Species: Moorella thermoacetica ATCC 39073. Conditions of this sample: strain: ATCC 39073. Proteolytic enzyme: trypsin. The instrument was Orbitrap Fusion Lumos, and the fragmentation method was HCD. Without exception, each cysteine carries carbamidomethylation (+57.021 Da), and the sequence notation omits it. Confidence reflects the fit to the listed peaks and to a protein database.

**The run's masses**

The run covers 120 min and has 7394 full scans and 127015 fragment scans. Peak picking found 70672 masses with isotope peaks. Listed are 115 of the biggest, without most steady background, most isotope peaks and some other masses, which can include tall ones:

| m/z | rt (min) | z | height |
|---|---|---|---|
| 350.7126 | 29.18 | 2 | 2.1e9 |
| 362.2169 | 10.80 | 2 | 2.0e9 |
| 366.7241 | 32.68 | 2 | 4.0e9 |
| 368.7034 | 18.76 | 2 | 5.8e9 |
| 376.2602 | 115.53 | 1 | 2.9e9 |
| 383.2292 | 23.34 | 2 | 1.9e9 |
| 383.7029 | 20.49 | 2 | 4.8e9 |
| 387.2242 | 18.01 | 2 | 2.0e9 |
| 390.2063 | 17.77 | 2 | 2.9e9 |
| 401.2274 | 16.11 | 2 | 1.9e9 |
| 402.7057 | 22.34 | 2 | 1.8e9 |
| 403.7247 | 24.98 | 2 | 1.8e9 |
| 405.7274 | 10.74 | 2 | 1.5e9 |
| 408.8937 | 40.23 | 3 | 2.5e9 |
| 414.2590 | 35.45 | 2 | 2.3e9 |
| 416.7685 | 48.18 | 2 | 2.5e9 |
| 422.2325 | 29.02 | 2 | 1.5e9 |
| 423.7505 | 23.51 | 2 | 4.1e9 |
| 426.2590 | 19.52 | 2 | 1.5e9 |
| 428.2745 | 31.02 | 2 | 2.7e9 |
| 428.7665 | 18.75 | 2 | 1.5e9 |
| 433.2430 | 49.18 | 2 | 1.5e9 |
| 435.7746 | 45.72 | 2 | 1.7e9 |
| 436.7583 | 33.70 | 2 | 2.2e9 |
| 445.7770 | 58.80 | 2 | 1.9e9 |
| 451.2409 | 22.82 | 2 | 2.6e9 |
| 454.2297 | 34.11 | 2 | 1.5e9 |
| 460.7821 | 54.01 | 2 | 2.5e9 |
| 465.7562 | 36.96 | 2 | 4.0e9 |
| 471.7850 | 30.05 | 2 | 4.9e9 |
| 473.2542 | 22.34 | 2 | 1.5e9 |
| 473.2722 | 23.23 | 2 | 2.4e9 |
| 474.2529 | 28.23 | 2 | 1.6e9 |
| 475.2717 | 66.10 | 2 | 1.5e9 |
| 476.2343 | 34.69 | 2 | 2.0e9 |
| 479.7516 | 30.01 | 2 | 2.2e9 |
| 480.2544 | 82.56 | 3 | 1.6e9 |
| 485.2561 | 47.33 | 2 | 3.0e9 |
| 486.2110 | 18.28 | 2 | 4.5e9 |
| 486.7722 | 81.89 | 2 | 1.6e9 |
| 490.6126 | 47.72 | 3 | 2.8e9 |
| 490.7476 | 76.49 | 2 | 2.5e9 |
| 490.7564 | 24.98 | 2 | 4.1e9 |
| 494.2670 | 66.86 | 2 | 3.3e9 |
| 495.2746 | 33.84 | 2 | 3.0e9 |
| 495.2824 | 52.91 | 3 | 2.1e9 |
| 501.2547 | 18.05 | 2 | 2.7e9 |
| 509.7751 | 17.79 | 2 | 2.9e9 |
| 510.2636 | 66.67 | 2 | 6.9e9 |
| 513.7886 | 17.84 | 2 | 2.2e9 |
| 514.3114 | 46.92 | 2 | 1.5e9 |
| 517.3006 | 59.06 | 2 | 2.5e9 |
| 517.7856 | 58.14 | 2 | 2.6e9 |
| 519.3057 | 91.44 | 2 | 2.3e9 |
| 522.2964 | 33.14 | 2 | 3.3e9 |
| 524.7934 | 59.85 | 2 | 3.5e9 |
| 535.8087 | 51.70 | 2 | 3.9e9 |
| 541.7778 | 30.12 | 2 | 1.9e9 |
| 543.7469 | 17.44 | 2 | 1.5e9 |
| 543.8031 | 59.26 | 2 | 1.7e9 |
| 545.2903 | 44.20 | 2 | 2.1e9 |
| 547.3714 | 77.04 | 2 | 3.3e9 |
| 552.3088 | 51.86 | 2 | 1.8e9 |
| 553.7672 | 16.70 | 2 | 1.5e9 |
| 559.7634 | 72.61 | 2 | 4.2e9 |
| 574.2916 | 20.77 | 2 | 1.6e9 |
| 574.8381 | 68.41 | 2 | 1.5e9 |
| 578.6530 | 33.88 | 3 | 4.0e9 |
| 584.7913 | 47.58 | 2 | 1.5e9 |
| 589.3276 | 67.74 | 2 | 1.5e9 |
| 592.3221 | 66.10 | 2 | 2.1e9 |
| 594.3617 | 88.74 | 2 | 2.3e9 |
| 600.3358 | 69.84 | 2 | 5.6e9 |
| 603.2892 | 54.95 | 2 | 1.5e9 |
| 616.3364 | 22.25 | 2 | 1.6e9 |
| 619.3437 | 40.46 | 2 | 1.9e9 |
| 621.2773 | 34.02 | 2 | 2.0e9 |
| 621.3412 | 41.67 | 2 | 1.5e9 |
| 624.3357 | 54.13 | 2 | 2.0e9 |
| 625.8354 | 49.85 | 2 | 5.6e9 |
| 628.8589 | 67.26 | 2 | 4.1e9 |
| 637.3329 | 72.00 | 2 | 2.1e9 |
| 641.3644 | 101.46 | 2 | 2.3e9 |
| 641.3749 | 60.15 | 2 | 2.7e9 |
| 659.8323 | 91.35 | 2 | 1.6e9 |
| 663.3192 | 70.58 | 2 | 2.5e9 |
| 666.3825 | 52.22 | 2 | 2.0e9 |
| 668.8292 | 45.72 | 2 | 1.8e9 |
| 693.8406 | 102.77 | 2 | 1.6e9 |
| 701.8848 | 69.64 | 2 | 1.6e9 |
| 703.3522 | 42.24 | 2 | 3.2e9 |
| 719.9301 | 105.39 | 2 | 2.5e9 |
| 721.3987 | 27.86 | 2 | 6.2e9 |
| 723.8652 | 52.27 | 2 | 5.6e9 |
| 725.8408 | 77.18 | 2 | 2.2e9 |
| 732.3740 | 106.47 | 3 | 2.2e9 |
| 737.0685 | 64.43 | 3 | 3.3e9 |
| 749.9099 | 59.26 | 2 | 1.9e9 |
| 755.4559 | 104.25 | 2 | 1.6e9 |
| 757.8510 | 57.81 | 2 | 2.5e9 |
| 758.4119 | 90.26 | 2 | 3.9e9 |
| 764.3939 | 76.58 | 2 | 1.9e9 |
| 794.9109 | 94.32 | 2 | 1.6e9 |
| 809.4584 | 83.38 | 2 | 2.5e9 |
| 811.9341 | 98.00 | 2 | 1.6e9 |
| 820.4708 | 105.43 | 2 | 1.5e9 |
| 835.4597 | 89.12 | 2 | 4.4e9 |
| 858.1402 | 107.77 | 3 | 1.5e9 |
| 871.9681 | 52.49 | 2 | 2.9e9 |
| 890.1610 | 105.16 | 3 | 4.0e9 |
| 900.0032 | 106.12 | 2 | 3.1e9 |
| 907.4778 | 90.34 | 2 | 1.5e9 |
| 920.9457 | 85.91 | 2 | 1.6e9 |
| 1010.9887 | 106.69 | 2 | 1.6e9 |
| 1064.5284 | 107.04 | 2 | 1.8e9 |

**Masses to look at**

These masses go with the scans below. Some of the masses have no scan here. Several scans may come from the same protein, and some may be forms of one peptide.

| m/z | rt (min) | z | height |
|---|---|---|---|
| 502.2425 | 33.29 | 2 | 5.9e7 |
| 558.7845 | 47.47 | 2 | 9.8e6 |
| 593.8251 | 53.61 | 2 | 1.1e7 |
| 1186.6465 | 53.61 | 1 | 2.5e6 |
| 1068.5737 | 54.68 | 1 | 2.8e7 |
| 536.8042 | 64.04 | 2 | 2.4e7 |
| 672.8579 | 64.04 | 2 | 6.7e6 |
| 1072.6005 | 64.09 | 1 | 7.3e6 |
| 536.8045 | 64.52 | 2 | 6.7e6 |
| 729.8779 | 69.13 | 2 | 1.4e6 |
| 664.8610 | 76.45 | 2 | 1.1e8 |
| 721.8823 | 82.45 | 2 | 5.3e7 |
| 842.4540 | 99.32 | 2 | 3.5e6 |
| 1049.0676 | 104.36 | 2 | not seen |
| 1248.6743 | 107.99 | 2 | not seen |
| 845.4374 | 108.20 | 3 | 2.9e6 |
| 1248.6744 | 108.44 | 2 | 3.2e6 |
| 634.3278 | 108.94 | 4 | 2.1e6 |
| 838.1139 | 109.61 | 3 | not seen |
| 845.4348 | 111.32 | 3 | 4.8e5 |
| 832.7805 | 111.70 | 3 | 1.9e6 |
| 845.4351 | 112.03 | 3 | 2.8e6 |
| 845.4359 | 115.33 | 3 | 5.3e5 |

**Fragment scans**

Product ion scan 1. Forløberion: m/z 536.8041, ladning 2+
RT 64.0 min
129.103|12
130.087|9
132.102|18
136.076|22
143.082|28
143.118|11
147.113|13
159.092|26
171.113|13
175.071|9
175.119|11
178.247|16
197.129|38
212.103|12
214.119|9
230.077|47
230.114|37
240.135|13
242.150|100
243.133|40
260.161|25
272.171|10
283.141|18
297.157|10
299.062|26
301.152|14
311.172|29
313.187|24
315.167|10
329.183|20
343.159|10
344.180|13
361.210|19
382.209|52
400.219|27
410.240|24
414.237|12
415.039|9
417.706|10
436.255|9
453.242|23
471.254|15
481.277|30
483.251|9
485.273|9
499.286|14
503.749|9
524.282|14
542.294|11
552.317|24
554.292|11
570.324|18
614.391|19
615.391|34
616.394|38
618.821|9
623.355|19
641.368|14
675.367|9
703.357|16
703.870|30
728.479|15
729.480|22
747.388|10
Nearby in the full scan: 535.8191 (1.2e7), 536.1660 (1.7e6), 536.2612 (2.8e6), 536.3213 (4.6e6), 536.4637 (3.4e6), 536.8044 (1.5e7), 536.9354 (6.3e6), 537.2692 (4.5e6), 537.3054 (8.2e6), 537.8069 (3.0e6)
Sequence: AAVASVAAATQL
Reliability: 99%
Peak annotations: 242.150: b3, 382.209: b5-H2O, 243.133: y2-NH3, 481.277: b6-H2O, 143.082: b2, 400.219: b5, 260.161: y2, 313.187: b4, 552.317: b7-H2O, 329.183: AVAS internal, 361.210: y3, 623.355: b8-H2O, 132.102: y1, 283.141: ATQ-H2O internal, 570.324: b7, 499.286: b6, 301.152: ATQ internal, 641.368: b8, 344.180: y3-NH3, 414.237: y4-H2O, 315.167: AAAT internal, 485.273: y5-H2O, 214.119: AAA internal

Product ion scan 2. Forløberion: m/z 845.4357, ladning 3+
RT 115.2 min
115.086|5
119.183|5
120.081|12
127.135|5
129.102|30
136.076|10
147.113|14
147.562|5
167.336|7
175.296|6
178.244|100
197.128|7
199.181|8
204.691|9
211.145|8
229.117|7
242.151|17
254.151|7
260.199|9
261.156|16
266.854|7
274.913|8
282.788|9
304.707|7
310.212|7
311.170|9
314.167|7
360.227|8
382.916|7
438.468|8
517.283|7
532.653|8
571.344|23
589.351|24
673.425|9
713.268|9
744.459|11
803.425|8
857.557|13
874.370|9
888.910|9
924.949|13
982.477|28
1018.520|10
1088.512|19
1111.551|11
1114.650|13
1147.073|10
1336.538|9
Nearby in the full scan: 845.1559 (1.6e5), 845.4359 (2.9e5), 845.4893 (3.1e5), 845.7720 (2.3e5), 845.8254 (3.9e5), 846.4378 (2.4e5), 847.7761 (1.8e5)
Sequence: AAVASVAAATQLNLVLMADDPDVLK with a calcium ion in place of two protons (+37.947 Da); the site is not settled
Reliability: 40%
Peak annotations: 129.102: y1-H2O, 571.344: y5, 242.151: b3, 147.113: y1, 1111.551: y21++, 1147.073: y22++, 1018.520: y19++, 260.199: y2, 115.086: a2

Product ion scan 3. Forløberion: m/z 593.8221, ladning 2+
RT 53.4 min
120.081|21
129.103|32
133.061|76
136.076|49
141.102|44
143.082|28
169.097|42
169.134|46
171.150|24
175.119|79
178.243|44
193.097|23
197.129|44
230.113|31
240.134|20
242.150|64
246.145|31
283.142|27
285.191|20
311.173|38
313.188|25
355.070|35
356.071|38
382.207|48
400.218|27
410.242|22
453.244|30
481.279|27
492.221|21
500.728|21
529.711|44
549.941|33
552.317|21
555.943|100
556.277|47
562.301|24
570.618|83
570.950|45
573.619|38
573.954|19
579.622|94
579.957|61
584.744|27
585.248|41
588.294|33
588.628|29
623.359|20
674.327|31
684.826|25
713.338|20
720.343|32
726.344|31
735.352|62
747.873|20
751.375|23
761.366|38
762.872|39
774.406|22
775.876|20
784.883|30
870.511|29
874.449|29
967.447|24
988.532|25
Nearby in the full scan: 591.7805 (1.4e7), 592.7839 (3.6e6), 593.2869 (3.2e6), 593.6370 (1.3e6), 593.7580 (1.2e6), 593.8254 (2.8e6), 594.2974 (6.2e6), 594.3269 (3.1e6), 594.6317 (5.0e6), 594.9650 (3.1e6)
Against scan 1, the neutral mass is about 114.04 Da heavier. Shared peaks include scan 1's b2, b3, b4 and b5. Moved by the same mass: scan 1's y1 to 246.145 (y2 here).
Sequence: AAVASVAAATQLN
Reliability: 99%
Peak annotations: 133.061: y1, 242.150: b3, 382.207: b5-H2O, 246.145: y2, 143.082: b2, 481.279: b6-H2O, 400.218: b5, 313.188: b4, 552.317: b7-H2O, 285.191: a4

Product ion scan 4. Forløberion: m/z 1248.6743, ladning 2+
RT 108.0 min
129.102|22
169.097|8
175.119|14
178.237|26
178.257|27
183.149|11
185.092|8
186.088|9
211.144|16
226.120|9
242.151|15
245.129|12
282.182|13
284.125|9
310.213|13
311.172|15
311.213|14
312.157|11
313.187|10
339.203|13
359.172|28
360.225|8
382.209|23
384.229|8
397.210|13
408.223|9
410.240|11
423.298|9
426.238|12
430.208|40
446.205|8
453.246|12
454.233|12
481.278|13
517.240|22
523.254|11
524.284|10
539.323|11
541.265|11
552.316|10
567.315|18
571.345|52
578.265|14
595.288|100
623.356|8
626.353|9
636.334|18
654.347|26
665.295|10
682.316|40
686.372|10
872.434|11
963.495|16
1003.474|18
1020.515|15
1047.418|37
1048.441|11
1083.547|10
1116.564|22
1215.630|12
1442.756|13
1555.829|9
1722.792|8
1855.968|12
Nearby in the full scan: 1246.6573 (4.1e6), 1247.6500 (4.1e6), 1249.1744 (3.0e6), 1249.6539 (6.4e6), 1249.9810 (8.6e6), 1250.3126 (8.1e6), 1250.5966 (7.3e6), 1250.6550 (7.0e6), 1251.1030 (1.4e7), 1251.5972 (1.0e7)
Compared with scan 3, the neutral mass is about 1309.70 Da heavier. Shared peaks include scan 3's b3 and b4. Shifted by that mass: that scan's y1 to 1442.756 (y13 here), y2 to 1555.829 (y14 here).
Sequence: AAVASVAAATQLNLVLMADDPDVLK
Reliability: 90%
Peak annotations: 571.345: y5, 382.209: b5-H2O, 129.102: y1-H2O, 1116.564: y10, 1003.474: y9, 242.151: b3, 1442.756: y13, 481.278: b6-H2O, 1855.968: y17, 1215.630: y11, 312.157: PDV internal, 872.434: y8, 552.316: b7-H2O, 686.372: y6, 313.187: b4, 1555.829: y14, 623.356: b8-H2O

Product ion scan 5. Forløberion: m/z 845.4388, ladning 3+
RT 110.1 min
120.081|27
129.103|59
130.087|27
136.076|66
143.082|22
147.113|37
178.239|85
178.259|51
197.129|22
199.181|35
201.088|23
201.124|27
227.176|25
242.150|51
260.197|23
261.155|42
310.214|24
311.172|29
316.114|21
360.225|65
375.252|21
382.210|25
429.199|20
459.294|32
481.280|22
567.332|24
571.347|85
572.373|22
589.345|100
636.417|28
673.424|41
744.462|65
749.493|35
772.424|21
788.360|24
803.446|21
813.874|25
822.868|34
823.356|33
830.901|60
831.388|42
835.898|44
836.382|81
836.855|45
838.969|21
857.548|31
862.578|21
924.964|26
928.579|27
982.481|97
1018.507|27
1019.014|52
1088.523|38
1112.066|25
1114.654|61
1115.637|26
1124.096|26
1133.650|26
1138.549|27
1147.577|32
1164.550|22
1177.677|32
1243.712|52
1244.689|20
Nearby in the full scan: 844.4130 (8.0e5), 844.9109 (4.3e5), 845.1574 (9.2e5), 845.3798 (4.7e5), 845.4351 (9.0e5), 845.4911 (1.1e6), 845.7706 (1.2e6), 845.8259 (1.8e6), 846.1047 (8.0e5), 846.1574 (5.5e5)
Sequence: AAVASVAAATQLNLVLMADDPDVLK with a potassium ion in place of a proton (+37.956 Da); the site is not settled
Reliability: 40%
Peak annotations: 571.347: y5, 129.103: y1-H2O, 1019.014: y19++ iso1, 242.150: b3, 147.113: y1, 130.087: y1-NH3, 1018.507: y19++, 382.210: b5-H2O, 260.197: y2, 143.082: b2, 481.280: b6-H2O

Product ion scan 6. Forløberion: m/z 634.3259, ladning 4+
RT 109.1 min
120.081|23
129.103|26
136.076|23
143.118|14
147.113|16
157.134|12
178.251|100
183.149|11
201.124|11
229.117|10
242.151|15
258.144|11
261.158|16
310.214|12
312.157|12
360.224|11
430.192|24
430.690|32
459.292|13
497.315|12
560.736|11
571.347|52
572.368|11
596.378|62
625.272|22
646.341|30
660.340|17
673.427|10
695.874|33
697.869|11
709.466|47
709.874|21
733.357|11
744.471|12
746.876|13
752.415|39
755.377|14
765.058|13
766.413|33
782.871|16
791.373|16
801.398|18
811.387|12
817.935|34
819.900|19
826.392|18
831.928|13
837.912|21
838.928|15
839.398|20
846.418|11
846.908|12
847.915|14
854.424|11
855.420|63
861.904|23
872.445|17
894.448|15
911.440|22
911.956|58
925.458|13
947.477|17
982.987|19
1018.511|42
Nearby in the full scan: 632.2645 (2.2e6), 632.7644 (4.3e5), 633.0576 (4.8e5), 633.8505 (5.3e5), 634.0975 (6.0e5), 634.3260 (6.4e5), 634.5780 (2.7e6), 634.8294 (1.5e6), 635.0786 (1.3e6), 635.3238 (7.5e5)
Sequence: no peptide assigned

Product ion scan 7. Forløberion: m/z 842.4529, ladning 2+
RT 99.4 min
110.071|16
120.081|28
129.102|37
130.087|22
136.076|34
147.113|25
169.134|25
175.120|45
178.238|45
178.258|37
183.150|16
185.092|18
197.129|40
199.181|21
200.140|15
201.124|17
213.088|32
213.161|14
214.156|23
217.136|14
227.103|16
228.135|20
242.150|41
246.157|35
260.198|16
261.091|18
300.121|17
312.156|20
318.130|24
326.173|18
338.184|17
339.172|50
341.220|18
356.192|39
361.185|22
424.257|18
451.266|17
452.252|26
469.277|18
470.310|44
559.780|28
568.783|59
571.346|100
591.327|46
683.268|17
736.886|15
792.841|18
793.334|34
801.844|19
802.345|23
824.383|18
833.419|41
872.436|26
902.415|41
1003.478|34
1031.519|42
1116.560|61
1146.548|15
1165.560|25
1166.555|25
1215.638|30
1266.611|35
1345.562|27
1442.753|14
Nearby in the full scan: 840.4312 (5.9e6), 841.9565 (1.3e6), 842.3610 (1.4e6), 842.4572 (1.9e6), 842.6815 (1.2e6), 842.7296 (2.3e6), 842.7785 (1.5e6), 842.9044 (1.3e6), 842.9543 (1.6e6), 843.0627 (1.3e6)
Relative to scan 4, the neutral mass is about 812.44 Da lighter. Shared peaks include that scan's y5, y8, y9, y10, y11 and y13.
Sequence: QLNLVLMADDPDVLK
Reliability: 99%
Peak annotations: 571.346: y5, 1116.560: y10, 242.150: b2, 356.192: b3, 129.102: y1-H2O, 1003.478: y9, 1215.638: y11, 872.436: y8, 452.252: b4-NH3, 147.113: y1, 214.156: a2, 130.087: y1-NH3, 312.156: PDV internal, 469.277: b4, 341.220: LNL internal, 451.266: b4-H2O, 338.184: b3-H2O, 260.198: y2, 1442.753: y13

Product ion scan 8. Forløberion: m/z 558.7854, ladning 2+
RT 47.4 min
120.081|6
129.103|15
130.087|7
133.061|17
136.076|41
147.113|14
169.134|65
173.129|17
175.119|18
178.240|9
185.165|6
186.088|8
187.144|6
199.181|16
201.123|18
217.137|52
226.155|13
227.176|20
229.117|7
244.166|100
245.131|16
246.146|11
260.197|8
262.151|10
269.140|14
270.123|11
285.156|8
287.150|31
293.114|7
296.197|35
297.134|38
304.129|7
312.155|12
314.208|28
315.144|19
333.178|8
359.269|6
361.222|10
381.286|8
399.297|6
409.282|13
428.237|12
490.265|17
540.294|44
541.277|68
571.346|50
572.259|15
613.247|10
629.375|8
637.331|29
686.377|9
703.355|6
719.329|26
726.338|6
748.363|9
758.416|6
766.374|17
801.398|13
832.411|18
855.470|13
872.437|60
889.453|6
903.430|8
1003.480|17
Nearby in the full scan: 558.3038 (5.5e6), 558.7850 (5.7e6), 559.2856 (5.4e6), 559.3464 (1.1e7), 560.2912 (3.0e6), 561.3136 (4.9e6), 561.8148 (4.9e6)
Relative to scan 7, this peptide measures about 567.34 Da lighter. Shared peaks include that scan's y1, y2, y5, y8 and y9.
Sequence: LMADDPDVLK
Reliability: 99%
Peak annotations: 872.437: y8, 217.137: a2, 571.346: y5, 1003.480: y9, 245.131: b2, 129.103: y1-H2O, 147.113: y1, 801.398: y7, 312.155: PDV internal, 686.377: y6, 260.197: y2, 130.087: y1-NH3, 359.269: y3

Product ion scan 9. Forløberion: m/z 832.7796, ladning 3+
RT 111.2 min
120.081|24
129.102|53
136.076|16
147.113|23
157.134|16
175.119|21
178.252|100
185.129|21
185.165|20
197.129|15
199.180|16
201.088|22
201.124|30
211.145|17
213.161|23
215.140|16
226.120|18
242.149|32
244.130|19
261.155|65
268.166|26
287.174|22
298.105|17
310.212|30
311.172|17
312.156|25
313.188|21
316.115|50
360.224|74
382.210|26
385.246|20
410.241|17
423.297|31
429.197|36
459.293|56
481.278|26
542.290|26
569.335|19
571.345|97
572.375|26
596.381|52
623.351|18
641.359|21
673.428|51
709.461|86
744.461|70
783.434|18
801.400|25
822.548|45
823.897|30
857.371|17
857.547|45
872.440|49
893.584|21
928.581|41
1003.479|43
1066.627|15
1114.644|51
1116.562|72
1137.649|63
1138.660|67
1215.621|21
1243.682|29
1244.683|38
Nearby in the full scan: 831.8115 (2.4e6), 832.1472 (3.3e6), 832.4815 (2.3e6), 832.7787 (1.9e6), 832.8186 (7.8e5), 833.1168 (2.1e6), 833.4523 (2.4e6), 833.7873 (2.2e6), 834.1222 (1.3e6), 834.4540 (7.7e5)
Same neutral mass as scan 4, at another charge, but 3 min later. Recurring here: scan 4's b3, b4, y5, y8, y9, y10 and y11.
Sequence: AAVASVAAATQLNLVLMADDPDVLK
Reliability: 90%
Peak annotations: 571.345: y5, 1116.562: y10, 129.102: y1-H2O, 872.440: y8, 1003.479: y9, 242.149: b3, 481.278: b6-H2O, 382.210: b5-H2O, 312.156: PDV internal, 801.400: y7, 147.113: y1, 313.188: b4, 1215.621: y11, 641.359: b8, 244.130: AAT internal, 226.120: AAT-H2O internal, 623.351: b8-H2O
Apparently also in the isolation window: TGKPLVIIAEDIEGEALATLVVNK (3+), giving 261.155: y2, 287.174: b3, 360.224: y3, 459.293: y4, 572.375: y5, 596.381: b6, 673.428: y6, 709.461: b7, 744.461: y7, 822.548: b8, 857.547: y8, 893.584: b9, 928.581: y9, 1114.644: y11, 1137.649: b11

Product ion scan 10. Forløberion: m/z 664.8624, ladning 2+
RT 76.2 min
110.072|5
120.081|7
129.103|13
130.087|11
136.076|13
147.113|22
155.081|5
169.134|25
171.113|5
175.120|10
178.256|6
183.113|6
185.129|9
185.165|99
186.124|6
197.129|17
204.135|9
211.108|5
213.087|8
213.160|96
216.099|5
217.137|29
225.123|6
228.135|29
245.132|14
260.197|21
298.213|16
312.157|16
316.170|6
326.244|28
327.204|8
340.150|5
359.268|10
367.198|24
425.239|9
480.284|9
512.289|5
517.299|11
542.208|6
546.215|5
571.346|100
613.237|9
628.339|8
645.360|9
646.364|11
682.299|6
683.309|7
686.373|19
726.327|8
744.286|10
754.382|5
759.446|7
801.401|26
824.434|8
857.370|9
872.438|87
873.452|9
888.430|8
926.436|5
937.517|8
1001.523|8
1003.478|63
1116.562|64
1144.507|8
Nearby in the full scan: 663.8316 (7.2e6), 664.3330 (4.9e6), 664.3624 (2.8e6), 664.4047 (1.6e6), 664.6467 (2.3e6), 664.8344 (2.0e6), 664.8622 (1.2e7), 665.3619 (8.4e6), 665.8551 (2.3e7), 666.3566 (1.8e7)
Against scan 8, this peptide measures about 212.15 Da heavier. Shared peaks include scan 8's y1, y2, y3, y5, y6, y7, y8 and y9.
Sequence: LVLMADDPDVLK
Reliability: 99%
Peak annotations: 571.346: y5, 185.165: a2, 213.160: b2, 872.438: y8, 1116.562: y10, 1003.478: y9, 217.137: LM-CO internal, 326.244: b3, 801.401: y7, 147.113: y1, 260.197: y2, 686.373: y6, 312.157: PDV internal, 245.132: LM internal, 129.103: y1-H2O, 130.087: y1-NH3, 359.268: y3, 425.239: PDVL internal, 213.087: DP internal, 316.170: LMA internal

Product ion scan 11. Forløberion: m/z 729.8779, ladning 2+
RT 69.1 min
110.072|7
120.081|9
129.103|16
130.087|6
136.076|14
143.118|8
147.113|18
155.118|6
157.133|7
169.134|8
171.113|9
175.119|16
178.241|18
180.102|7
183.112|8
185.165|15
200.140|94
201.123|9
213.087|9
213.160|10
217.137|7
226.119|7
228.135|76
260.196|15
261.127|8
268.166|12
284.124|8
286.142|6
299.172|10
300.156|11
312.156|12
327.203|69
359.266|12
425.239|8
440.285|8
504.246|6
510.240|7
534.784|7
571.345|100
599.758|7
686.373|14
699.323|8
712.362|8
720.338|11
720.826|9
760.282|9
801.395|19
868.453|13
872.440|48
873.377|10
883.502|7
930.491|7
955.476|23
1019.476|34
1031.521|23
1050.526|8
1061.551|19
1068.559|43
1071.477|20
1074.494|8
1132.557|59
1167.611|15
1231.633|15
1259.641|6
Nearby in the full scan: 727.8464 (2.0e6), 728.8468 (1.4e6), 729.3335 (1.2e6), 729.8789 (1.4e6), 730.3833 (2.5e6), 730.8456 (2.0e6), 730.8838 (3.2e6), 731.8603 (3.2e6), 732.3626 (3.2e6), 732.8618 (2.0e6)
Against scan 10, the neutral mass is about 130.03 Da heavier. Recurring here: that scan's y1, y2, y3, y5, y6, y7 and y8.
Sequence: NLVLM(ox)ADDPDVLK
Reliability: 99%
Peak annotations: 571.345: y5, 200.140: a2, 228.135: b2, 327.203: b3, 1132.557: y10, 872.440: y8, 1068.559: y10-CH4SO, 1019.476: y9, 955.476: y9-CH4SO, 801.395: y7, 147.113: y1, 129.103: y1-H2O, 260.196: y2, 185.165: LV-CO internal, 1231.633: y11, 686.373: y6, 359.266: y3, 312.156: PDV internal, 213.160: LV internal, 213.087: DP internal, 425.239: PDVL internal, 440.285: b4, 261.127: LM(ox) internal, 510.240: y9++, 130.087: y1-NH3

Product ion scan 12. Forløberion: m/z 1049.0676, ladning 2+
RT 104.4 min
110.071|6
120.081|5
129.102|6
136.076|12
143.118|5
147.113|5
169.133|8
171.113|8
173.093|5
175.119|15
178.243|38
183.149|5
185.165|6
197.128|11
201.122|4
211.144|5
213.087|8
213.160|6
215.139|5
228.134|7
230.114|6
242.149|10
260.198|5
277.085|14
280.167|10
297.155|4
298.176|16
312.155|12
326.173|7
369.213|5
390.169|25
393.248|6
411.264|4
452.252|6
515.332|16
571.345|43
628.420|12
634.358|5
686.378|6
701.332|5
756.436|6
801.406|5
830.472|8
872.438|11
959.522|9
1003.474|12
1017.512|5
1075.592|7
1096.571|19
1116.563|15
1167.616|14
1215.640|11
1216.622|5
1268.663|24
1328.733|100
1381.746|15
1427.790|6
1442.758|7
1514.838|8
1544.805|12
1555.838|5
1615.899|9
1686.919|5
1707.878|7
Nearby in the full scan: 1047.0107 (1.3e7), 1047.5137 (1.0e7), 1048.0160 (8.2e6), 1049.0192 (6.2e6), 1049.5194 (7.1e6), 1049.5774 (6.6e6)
Against scan 9, this peptide measures about 399.20 Da lighter. Recurring here: scan 9's y1, y5, y7, y8, y9, y10 and y11.
Sequence: VAAATQLNLVLMADDPDVLK
Reliability: 99%
Peak annotations: 1328.733: y12, 571.345: y5, 1116.563: y10, 1003.474: y9, 312.155: PDV internal, 872.438: y8, 1215.640: y11, 242.149: b3, 171.113: b2, 1442.758: y13, 129.102: y1-H2O, 686.378: y6, 260.198: y2, 1555.838: y14, 147.113: y1, 801.406: y7, 143.118: a2

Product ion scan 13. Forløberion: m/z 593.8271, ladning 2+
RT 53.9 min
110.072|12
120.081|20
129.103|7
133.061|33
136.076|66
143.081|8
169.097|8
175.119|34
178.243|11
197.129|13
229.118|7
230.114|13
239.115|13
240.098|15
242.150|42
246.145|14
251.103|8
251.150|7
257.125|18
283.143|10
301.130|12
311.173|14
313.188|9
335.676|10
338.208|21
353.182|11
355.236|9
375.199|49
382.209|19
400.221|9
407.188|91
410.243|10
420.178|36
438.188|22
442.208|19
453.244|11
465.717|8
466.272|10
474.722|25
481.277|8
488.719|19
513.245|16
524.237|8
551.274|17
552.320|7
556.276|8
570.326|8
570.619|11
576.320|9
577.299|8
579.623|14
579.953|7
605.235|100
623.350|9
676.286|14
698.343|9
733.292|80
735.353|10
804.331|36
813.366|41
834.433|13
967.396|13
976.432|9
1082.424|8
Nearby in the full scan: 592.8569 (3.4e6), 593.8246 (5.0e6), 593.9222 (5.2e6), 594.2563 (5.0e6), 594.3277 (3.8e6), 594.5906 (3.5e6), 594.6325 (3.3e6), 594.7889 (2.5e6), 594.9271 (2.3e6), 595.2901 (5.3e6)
Same precursor as scan 3. The peaks in common include scan 3's b2, b3, b4, b5, y1 and y2.
Sequence: AAVASVAAATQLN
Reliability: 90%
Peak annotations: 242.150: b3, 133.061: y1, 382.209: b5-H2O, 246.145: y2, 313.188: b4, 400.221: b5, 623.350: b8-H2O, 143.081: b2, 481.277: b6-H2O, 570.326: b7, 229.118: y2-NH3, 552.320: b7-H2O

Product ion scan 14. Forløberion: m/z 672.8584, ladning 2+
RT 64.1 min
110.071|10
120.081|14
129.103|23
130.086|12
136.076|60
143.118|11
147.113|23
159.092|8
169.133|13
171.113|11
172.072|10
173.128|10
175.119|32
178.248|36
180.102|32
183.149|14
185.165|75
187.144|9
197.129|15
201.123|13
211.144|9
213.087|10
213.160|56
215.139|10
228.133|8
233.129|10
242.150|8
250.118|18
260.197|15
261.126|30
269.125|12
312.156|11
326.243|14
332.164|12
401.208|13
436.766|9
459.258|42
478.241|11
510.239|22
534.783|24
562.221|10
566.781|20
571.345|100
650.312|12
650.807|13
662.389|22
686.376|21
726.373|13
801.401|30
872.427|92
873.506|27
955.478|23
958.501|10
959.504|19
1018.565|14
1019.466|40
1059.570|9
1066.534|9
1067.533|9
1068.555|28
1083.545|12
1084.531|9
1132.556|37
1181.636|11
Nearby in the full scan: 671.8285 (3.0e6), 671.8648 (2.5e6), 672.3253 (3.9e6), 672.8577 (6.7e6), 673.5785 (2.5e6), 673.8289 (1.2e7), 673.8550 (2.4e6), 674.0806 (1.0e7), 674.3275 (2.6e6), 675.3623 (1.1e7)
Against scan 10, the neutral mass is about 15.99 Da heavier. The peaks in common include that scan's b2, b3, y1, y2, y5, y6, y7 and y8. Shifted by that mass: scan 10's y9 to 1019.466, y10 to 1132.556.
Sequence: LVLM(ox)ADDPDVLK
Reliability: 99%
Peak annotations: 571.345: y5, 872.427: y8, 185.165: a2, 213.160: b2, 1019.466: y9, 1132.556: y10, 801.401: y7, 261.126: LM(ox) internal, 1068.555: y10-CH4SO, 534.783: y10-CH4SO++, 955.478: y9-CH4SO, 147.113: y1, 129.103: y1-H2O, 510.239: y9++, 686.376: y6, 566.781: y10++, 260.197: y2, 326.243: b3, 401.208: y7++, 332.164: LM(ox)A internal, 130.086: y1-NH3, 312.156: PDV internal, 478.241: y9-CH4SO++, 213.087: DP internal

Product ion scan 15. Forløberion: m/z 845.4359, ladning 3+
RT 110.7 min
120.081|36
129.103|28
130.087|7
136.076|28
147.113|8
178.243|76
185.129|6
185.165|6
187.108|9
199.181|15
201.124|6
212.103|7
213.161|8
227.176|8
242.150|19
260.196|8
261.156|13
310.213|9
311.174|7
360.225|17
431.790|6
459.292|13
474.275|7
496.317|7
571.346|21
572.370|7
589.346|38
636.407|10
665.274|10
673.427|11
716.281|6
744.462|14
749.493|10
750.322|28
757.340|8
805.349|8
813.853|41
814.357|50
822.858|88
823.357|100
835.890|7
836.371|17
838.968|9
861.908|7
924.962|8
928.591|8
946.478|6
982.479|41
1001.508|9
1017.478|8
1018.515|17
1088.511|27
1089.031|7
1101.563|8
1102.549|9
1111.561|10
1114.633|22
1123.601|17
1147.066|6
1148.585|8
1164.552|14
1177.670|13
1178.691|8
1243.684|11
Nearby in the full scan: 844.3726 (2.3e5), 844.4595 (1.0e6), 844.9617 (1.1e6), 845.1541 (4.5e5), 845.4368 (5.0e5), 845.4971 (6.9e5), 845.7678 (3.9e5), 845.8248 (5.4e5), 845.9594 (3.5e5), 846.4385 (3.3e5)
Sequence: AAVASVAAATQLNLVLMADDPDVLK with a potassium ion in place of a proton (+37.956 Da); the site is not settled
Reliability: 40%
Peak annotations: 129.103: y1-H2O, 571.346: y5, 242.150: b3, 1018.515: y19++, 1111.561: y21++, 1102.549: y21-H2O++, 147.113: y1, 260.196: y2, 130.087: y1-NH3

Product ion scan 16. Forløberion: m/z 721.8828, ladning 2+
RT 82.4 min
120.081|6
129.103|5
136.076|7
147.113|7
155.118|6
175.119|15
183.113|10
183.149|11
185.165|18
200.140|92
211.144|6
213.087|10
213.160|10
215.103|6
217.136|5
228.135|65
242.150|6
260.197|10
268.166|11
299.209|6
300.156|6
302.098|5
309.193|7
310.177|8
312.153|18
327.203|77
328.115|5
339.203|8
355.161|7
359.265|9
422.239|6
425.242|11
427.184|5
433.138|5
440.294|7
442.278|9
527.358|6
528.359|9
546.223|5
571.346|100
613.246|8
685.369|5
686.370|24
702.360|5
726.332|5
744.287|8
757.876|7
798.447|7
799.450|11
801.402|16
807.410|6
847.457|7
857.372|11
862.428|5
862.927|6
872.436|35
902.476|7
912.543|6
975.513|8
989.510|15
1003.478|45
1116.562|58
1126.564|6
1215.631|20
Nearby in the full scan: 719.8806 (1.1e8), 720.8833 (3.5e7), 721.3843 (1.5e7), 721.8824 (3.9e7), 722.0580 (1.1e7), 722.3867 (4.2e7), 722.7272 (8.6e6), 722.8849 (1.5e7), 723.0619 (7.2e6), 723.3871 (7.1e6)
Relative to scan 11, this peptide measures about 15.99 Da lighter. Recurring here: scan 11's b3, y1, y2, y3, y5, y6, y7 and y8. Moved by the same mass: scan 11's y9 to 1003.478, y10 to 1116.562, y11 to 1215.631.
Sequence: NLVLMADDPDVLK
Reliability: 99%
Peak annotations: 571.346: y5, 200.140: a2, 327.203: b3, 228.135: b2, 1116.562: y10, 1003.478: y9, 872.436: y8, 686.370: y6, 1215.631: y11, 312.153: PDV internal, 185.165: LV-CO internal, 801.402: y7, 425.242: PDVL internal, 260.197: y2, 213.087: DP internal, 213.160: LV internal, 359.265: y3, 310.177: b3-NH3, 147.113: y1, 309.193: b3-H2O, 215.103: DV internal, 299.209: a3, 129.103: y1-H2O, 433.138: MADD internal, 328.115: DDP internal, 427.184: DPDV internal, 302.098: ADD internal

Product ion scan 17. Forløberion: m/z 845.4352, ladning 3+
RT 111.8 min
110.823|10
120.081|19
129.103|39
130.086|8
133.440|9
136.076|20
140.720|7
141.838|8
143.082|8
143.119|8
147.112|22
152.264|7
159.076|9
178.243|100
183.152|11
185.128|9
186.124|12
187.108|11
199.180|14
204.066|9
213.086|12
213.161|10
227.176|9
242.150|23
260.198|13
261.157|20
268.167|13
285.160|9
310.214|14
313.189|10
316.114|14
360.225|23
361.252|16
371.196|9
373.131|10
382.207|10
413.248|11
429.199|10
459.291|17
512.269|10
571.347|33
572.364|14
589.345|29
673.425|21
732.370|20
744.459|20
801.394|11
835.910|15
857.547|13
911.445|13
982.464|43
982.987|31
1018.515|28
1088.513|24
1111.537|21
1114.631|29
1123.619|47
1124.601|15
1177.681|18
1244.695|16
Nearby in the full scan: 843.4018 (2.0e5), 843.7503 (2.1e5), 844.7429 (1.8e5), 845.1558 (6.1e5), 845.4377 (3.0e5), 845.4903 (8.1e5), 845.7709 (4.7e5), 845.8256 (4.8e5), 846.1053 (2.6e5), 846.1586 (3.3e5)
Sequence: AAVASVAAATQLNLVLMADDPDVLK, carrying a calcium ion in place of two protons (+37.947 Da) at an undetermined site
Reliability: 40%
Peak annotations: 129.103: y1-H2O, 571.347: y5, 982.987: y18++, 1018.515: y19++, 242.150: b3, 147.112: y1, 260.198: y2, 313.189: b4, 382.207: b5-H2O, 130.086: y1-NH3, 143.082: b2

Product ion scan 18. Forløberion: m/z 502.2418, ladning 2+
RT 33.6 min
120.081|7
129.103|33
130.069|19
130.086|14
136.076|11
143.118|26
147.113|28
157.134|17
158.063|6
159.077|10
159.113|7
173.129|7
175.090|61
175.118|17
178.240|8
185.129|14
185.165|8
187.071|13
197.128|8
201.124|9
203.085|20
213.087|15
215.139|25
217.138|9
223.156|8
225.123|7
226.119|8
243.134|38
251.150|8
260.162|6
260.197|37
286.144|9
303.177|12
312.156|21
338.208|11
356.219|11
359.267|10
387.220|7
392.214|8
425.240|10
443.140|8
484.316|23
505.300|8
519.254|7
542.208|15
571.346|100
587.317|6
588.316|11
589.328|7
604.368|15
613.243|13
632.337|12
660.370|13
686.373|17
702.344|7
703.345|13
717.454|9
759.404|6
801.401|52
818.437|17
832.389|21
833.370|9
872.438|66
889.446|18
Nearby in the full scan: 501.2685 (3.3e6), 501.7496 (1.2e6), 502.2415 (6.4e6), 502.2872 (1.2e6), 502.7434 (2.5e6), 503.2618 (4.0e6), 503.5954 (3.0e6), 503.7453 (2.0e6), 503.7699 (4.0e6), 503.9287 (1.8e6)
Relative to scan 8, this peptide measures about 113.09 Da lighter. The peaks in common include scan 8's y1, y2, y3, y5, y6, y7 and y8.
Sequence: MADDPDVLK
Reliability: 99%
Peak annotations: 571.346: y5, 872.438: y8, 175.090: a2, 801.401: y7, 260.197: y2, 129.103: y1-H2O, 147.113: y1, 312.156: PDV internal, 203.085: b2, 686.373: y6, 130.086: y1-NH3, 359.267: y3, 425.240: PDVL internal, 443.140: DDPD internal

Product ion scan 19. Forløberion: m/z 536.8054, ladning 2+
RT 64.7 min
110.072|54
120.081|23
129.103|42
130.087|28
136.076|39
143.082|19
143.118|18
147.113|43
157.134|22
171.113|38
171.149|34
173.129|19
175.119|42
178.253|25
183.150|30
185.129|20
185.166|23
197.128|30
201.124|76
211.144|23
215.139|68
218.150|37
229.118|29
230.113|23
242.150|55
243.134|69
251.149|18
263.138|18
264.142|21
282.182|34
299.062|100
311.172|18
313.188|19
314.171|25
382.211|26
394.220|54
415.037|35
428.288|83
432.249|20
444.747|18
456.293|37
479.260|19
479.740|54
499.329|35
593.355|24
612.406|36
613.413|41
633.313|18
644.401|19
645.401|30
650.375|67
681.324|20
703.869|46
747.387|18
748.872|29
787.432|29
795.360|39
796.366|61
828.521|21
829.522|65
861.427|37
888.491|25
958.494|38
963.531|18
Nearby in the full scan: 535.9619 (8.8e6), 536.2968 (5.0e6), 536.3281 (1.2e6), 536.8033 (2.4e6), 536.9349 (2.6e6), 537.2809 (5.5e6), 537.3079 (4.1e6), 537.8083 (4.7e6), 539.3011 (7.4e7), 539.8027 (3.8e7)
The same precursor as scan 1. The peaks in common include scan 1's b2, b3 and b4.
Sequence: AAVASVAAATQL
Reliability: 65%
Peak annotations: 243.134: y2-NH3, 242.150: b3, 382.211: b5-H2O, 432.249: y4, 143.082: b2, 313.188: b4

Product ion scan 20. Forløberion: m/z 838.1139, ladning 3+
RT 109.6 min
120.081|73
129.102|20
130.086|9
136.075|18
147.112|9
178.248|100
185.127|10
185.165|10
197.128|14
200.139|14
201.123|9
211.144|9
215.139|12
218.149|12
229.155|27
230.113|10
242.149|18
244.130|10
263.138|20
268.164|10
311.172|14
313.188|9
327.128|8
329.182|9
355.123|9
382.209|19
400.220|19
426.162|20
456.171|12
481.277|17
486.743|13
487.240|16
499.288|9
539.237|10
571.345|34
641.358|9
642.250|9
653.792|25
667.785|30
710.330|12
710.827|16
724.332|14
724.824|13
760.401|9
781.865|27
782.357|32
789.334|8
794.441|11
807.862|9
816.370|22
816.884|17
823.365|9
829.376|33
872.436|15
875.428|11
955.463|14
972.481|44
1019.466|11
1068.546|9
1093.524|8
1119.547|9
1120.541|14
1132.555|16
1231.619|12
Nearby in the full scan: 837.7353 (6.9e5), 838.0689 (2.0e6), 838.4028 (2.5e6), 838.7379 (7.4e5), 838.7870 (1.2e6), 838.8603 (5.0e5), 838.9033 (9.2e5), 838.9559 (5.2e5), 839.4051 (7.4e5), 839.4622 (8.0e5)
Against scan 4, this peptide measures about 15.99 Da heavier. Shared peaks include that scan's b3, b4, y5 and y8. Moved by the same mass: that scan's y9 to 1019.466, y10 to 1132.555, y11 to 1231.619.
Sequence: AAVASVAAATQLNLVLM(ox)ADDPDVLK
Reliability: 90%
Peak annotations: 571.345: y5, 129.102: y1-H2O, 382.209: b5-H2O, 400.220: b5, 242.149: b3, 481.277: b6-H2O, 1132.555: y10, 872.436: y8, 1231.619: y11, 1019.466: y9, 313.188: b4, 641.358: b8, 499.288: b6, 147.112: y1, 130.086: y1-NH3
Apparently also in the isolation window: IGGTALVENSMDGFFPDNEWIAK (3+), giving 218.149: y2, 329.182: b4, 760.401: y6, 875.428: y7, 972.481: y8, 1119.547: y9

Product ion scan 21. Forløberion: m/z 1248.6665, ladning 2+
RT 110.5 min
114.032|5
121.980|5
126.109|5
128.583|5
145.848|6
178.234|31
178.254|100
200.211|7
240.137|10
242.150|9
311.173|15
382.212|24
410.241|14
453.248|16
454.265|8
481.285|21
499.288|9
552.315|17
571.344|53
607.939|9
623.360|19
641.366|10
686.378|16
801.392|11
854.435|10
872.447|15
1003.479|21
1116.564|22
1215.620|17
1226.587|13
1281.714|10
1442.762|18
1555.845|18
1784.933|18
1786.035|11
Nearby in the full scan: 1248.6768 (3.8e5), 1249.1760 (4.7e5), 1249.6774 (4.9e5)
Same neutral mass as scan 9, at another charge. Shared peaks include scan 9's b3, b8, y5, y7, y8, y9, y10 and y11.
Sequence: AAVASVAAATQLNLVLMADDPDVLK
Reliability: 90%
Peak annotations: 571.344: y5, 382.212: b5-H2O, 1116.564: y10, 1003.479: y9, 481.285: b6-H2O, 623.360: b8-H2O, 1784.933: y16, 1442.762: y13, 1555.845: y14, 1215.620: y11, 552.315: b7-H2O, 686.378: y6, 872.447: y8, 801.392: y7, 641.366: b8, 1281.714: b14, 854.435: y8-H2O, 499.288: b6, 242.150: b3

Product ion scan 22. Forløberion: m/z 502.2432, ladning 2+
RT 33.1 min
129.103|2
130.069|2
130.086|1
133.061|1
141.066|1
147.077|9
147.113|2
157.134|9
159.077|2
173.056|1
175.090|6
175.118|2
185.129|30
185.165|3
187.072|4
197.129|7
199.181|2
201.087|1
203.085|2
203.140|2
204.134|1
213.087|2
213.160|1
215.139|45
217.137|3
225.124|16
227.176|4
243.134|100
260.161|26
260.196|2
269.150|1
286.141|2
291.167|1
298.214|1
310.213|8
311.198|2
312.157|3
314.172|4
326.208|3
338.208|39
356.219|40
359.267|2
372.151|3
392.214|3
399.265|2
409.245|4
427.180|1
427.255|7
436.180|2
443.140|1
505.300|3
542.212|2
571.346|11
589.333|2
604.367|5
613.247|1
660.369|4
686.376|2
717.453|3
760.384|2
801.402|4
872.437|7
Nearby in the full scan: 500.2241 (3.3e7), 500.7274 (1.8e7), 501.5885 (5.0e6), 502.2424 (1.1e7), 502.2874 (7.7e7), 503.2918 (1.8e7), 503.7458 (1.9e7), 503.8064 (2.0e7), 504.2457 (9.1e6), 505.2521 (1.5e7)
Same precursor as scan 18 and at about the same time. Shared peaks include that scan's b2, y1, y2, y3, y5, y6, y7 and y8.
Sequence: MADDPDVLK
Reliability: 90%
Peak annotations: 571.346: y5, 872.437: y8, 175.090: a2, 801.402: y7, 147.113: y1, 260.196: y2, 129.103: y1-H2O, 686.376: y6, 203.085: b2, 359.267: y3, 130.086: y1-NH3

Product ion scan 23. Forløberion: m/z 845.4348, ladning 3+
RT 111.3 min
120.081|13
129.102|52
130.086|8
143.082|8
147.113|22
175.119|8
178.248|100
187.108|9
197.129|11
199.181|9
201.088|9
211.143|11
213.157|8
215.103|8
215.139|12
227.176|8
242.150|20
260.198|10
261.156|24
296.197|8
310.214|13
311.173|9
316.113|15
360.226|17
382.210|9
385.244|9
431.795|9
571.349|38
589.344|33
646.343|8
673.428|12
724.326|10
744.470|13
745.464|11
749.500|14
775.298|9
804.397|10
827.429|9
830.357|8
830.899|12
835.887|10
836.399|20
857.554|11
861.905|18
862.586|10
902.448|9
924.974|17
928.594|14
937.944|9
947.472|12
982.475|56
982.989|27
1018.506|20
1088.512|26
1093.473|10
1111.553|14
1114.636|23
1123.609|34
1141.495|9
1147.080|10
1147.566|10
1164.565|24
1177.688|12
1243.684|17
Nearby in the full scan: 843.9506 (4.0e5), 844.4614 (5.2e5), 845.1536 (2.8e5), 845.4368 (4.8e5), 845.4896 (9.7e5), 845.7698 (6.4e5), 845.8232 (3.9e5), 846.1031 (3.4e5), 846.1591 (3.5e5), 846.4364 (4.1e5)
Sequence: AAVASVAAATQLNLVLMADDPDVLK, carrying a calcium ion in place of two protons (+37.947 Da) at an undetermined site
Reliability: 40%
Peak annotations: 129.102: y1-H2O, 571.349: y5, 982.989: y18++, 147.113: y1, 1018.506: y19++, 242.150: b3, 1111.553: y21++, 947.472: y17++, 260.198: y2, 1147.080: y22++, 724.326: y6, 382.210: b5-H2O, 130.086: y1-NH3, 143.082: b2

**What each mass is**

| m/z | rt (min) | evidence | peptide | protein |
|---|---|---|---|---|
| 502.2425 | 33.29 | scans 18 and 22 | MADDPDVLK | acsC |
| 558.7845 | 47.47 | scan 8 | LMADDPDVLK | acsC |
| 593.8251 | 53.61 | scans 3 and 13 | AAVASVAAATQLN | acsC |
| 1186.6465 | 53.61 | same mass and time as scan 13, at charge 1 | AAVASVAAATQLN | acsC |
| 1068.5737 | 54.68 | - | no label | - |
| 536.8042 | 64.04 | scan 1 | AAVASVAAATQL | acsC |
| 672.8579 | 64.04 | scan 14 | LVLM(ox)ADDPDVLK | acsC |
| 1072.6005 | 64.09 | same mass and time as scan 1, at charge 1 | AAVASVAAATQL | acsC |
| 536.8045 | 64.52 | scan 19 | AAVASVAAATQL (uncertain) | acsC, if the peptide is right |
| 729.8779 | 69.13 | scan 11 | NLVLM(ox)ADDPDVLK | acsC |
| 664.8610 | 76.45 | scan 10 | LVLMADDPDVLK | acsC |
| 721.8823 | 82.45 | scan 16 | NLVLMADDPDVLK | acsC |
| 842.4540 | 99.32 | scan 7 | QLNLVLMADDPDVLK | acsC |
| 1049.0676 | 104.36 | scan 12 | VAAATQLNLVLMADDPDVLK | acsC |
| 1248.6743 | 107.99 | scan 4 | AAVASVAAATQLNLVLMADDPDVLK | acsC |
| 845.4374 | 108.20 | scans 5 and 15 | AAVASVAAATQLNLVLMADDPDVLK with a potassium ion in place of a proton (+37.956 Da); the site is not settled (only a guess) | acsC, if the peptide is right |
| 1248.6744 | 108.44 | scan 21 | AAVASVAAATQLNLVLMADDPDVLK | acsC |
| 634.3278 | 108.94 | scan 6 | no label | - |
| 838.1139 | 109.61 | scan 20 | AAVASVAAATQLNLVLM(ox)ADDPDVLK | acsC |
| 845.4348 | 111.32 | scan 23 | AAVASVAAATQLNLVLMADDPDVLK plus a calcium ion in place of two protons (+37.947 Da), site not determined (only a guess) | acsC, if the peptide is right |
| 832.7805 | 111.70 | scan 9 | AAVASVAAATQLNLVLMADDPDVLK | acsC |
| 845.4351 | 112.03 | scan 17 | AAVASVAAATQLNLVLMADDPDVLK plus a calcium ion in place of two protons (+37.947 Da), site not determined (only a guess) | acsC, if the peptide is right |
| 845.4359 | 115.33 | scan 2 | AAVASVAAATQLNLVLMADDPDVLK and a calcium ion in place of two protons (+37.947 Da), position not fixed by the fragments (only a guess) | acsC, if the peptide is right |

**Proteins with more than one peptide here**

- Scans 1, 3, 4, 7, 8, 9, 10, 11, 12, 13, 14, 16, 18, 20, 21 and 22: 9 peptides of Corrinoid/iron-sulfur protein large subunit (acsC, Q07340). These scans cover residues 145-169 of its 446 residues. Scans 2, 5, 15, 17, 19 and 23 may belong here too.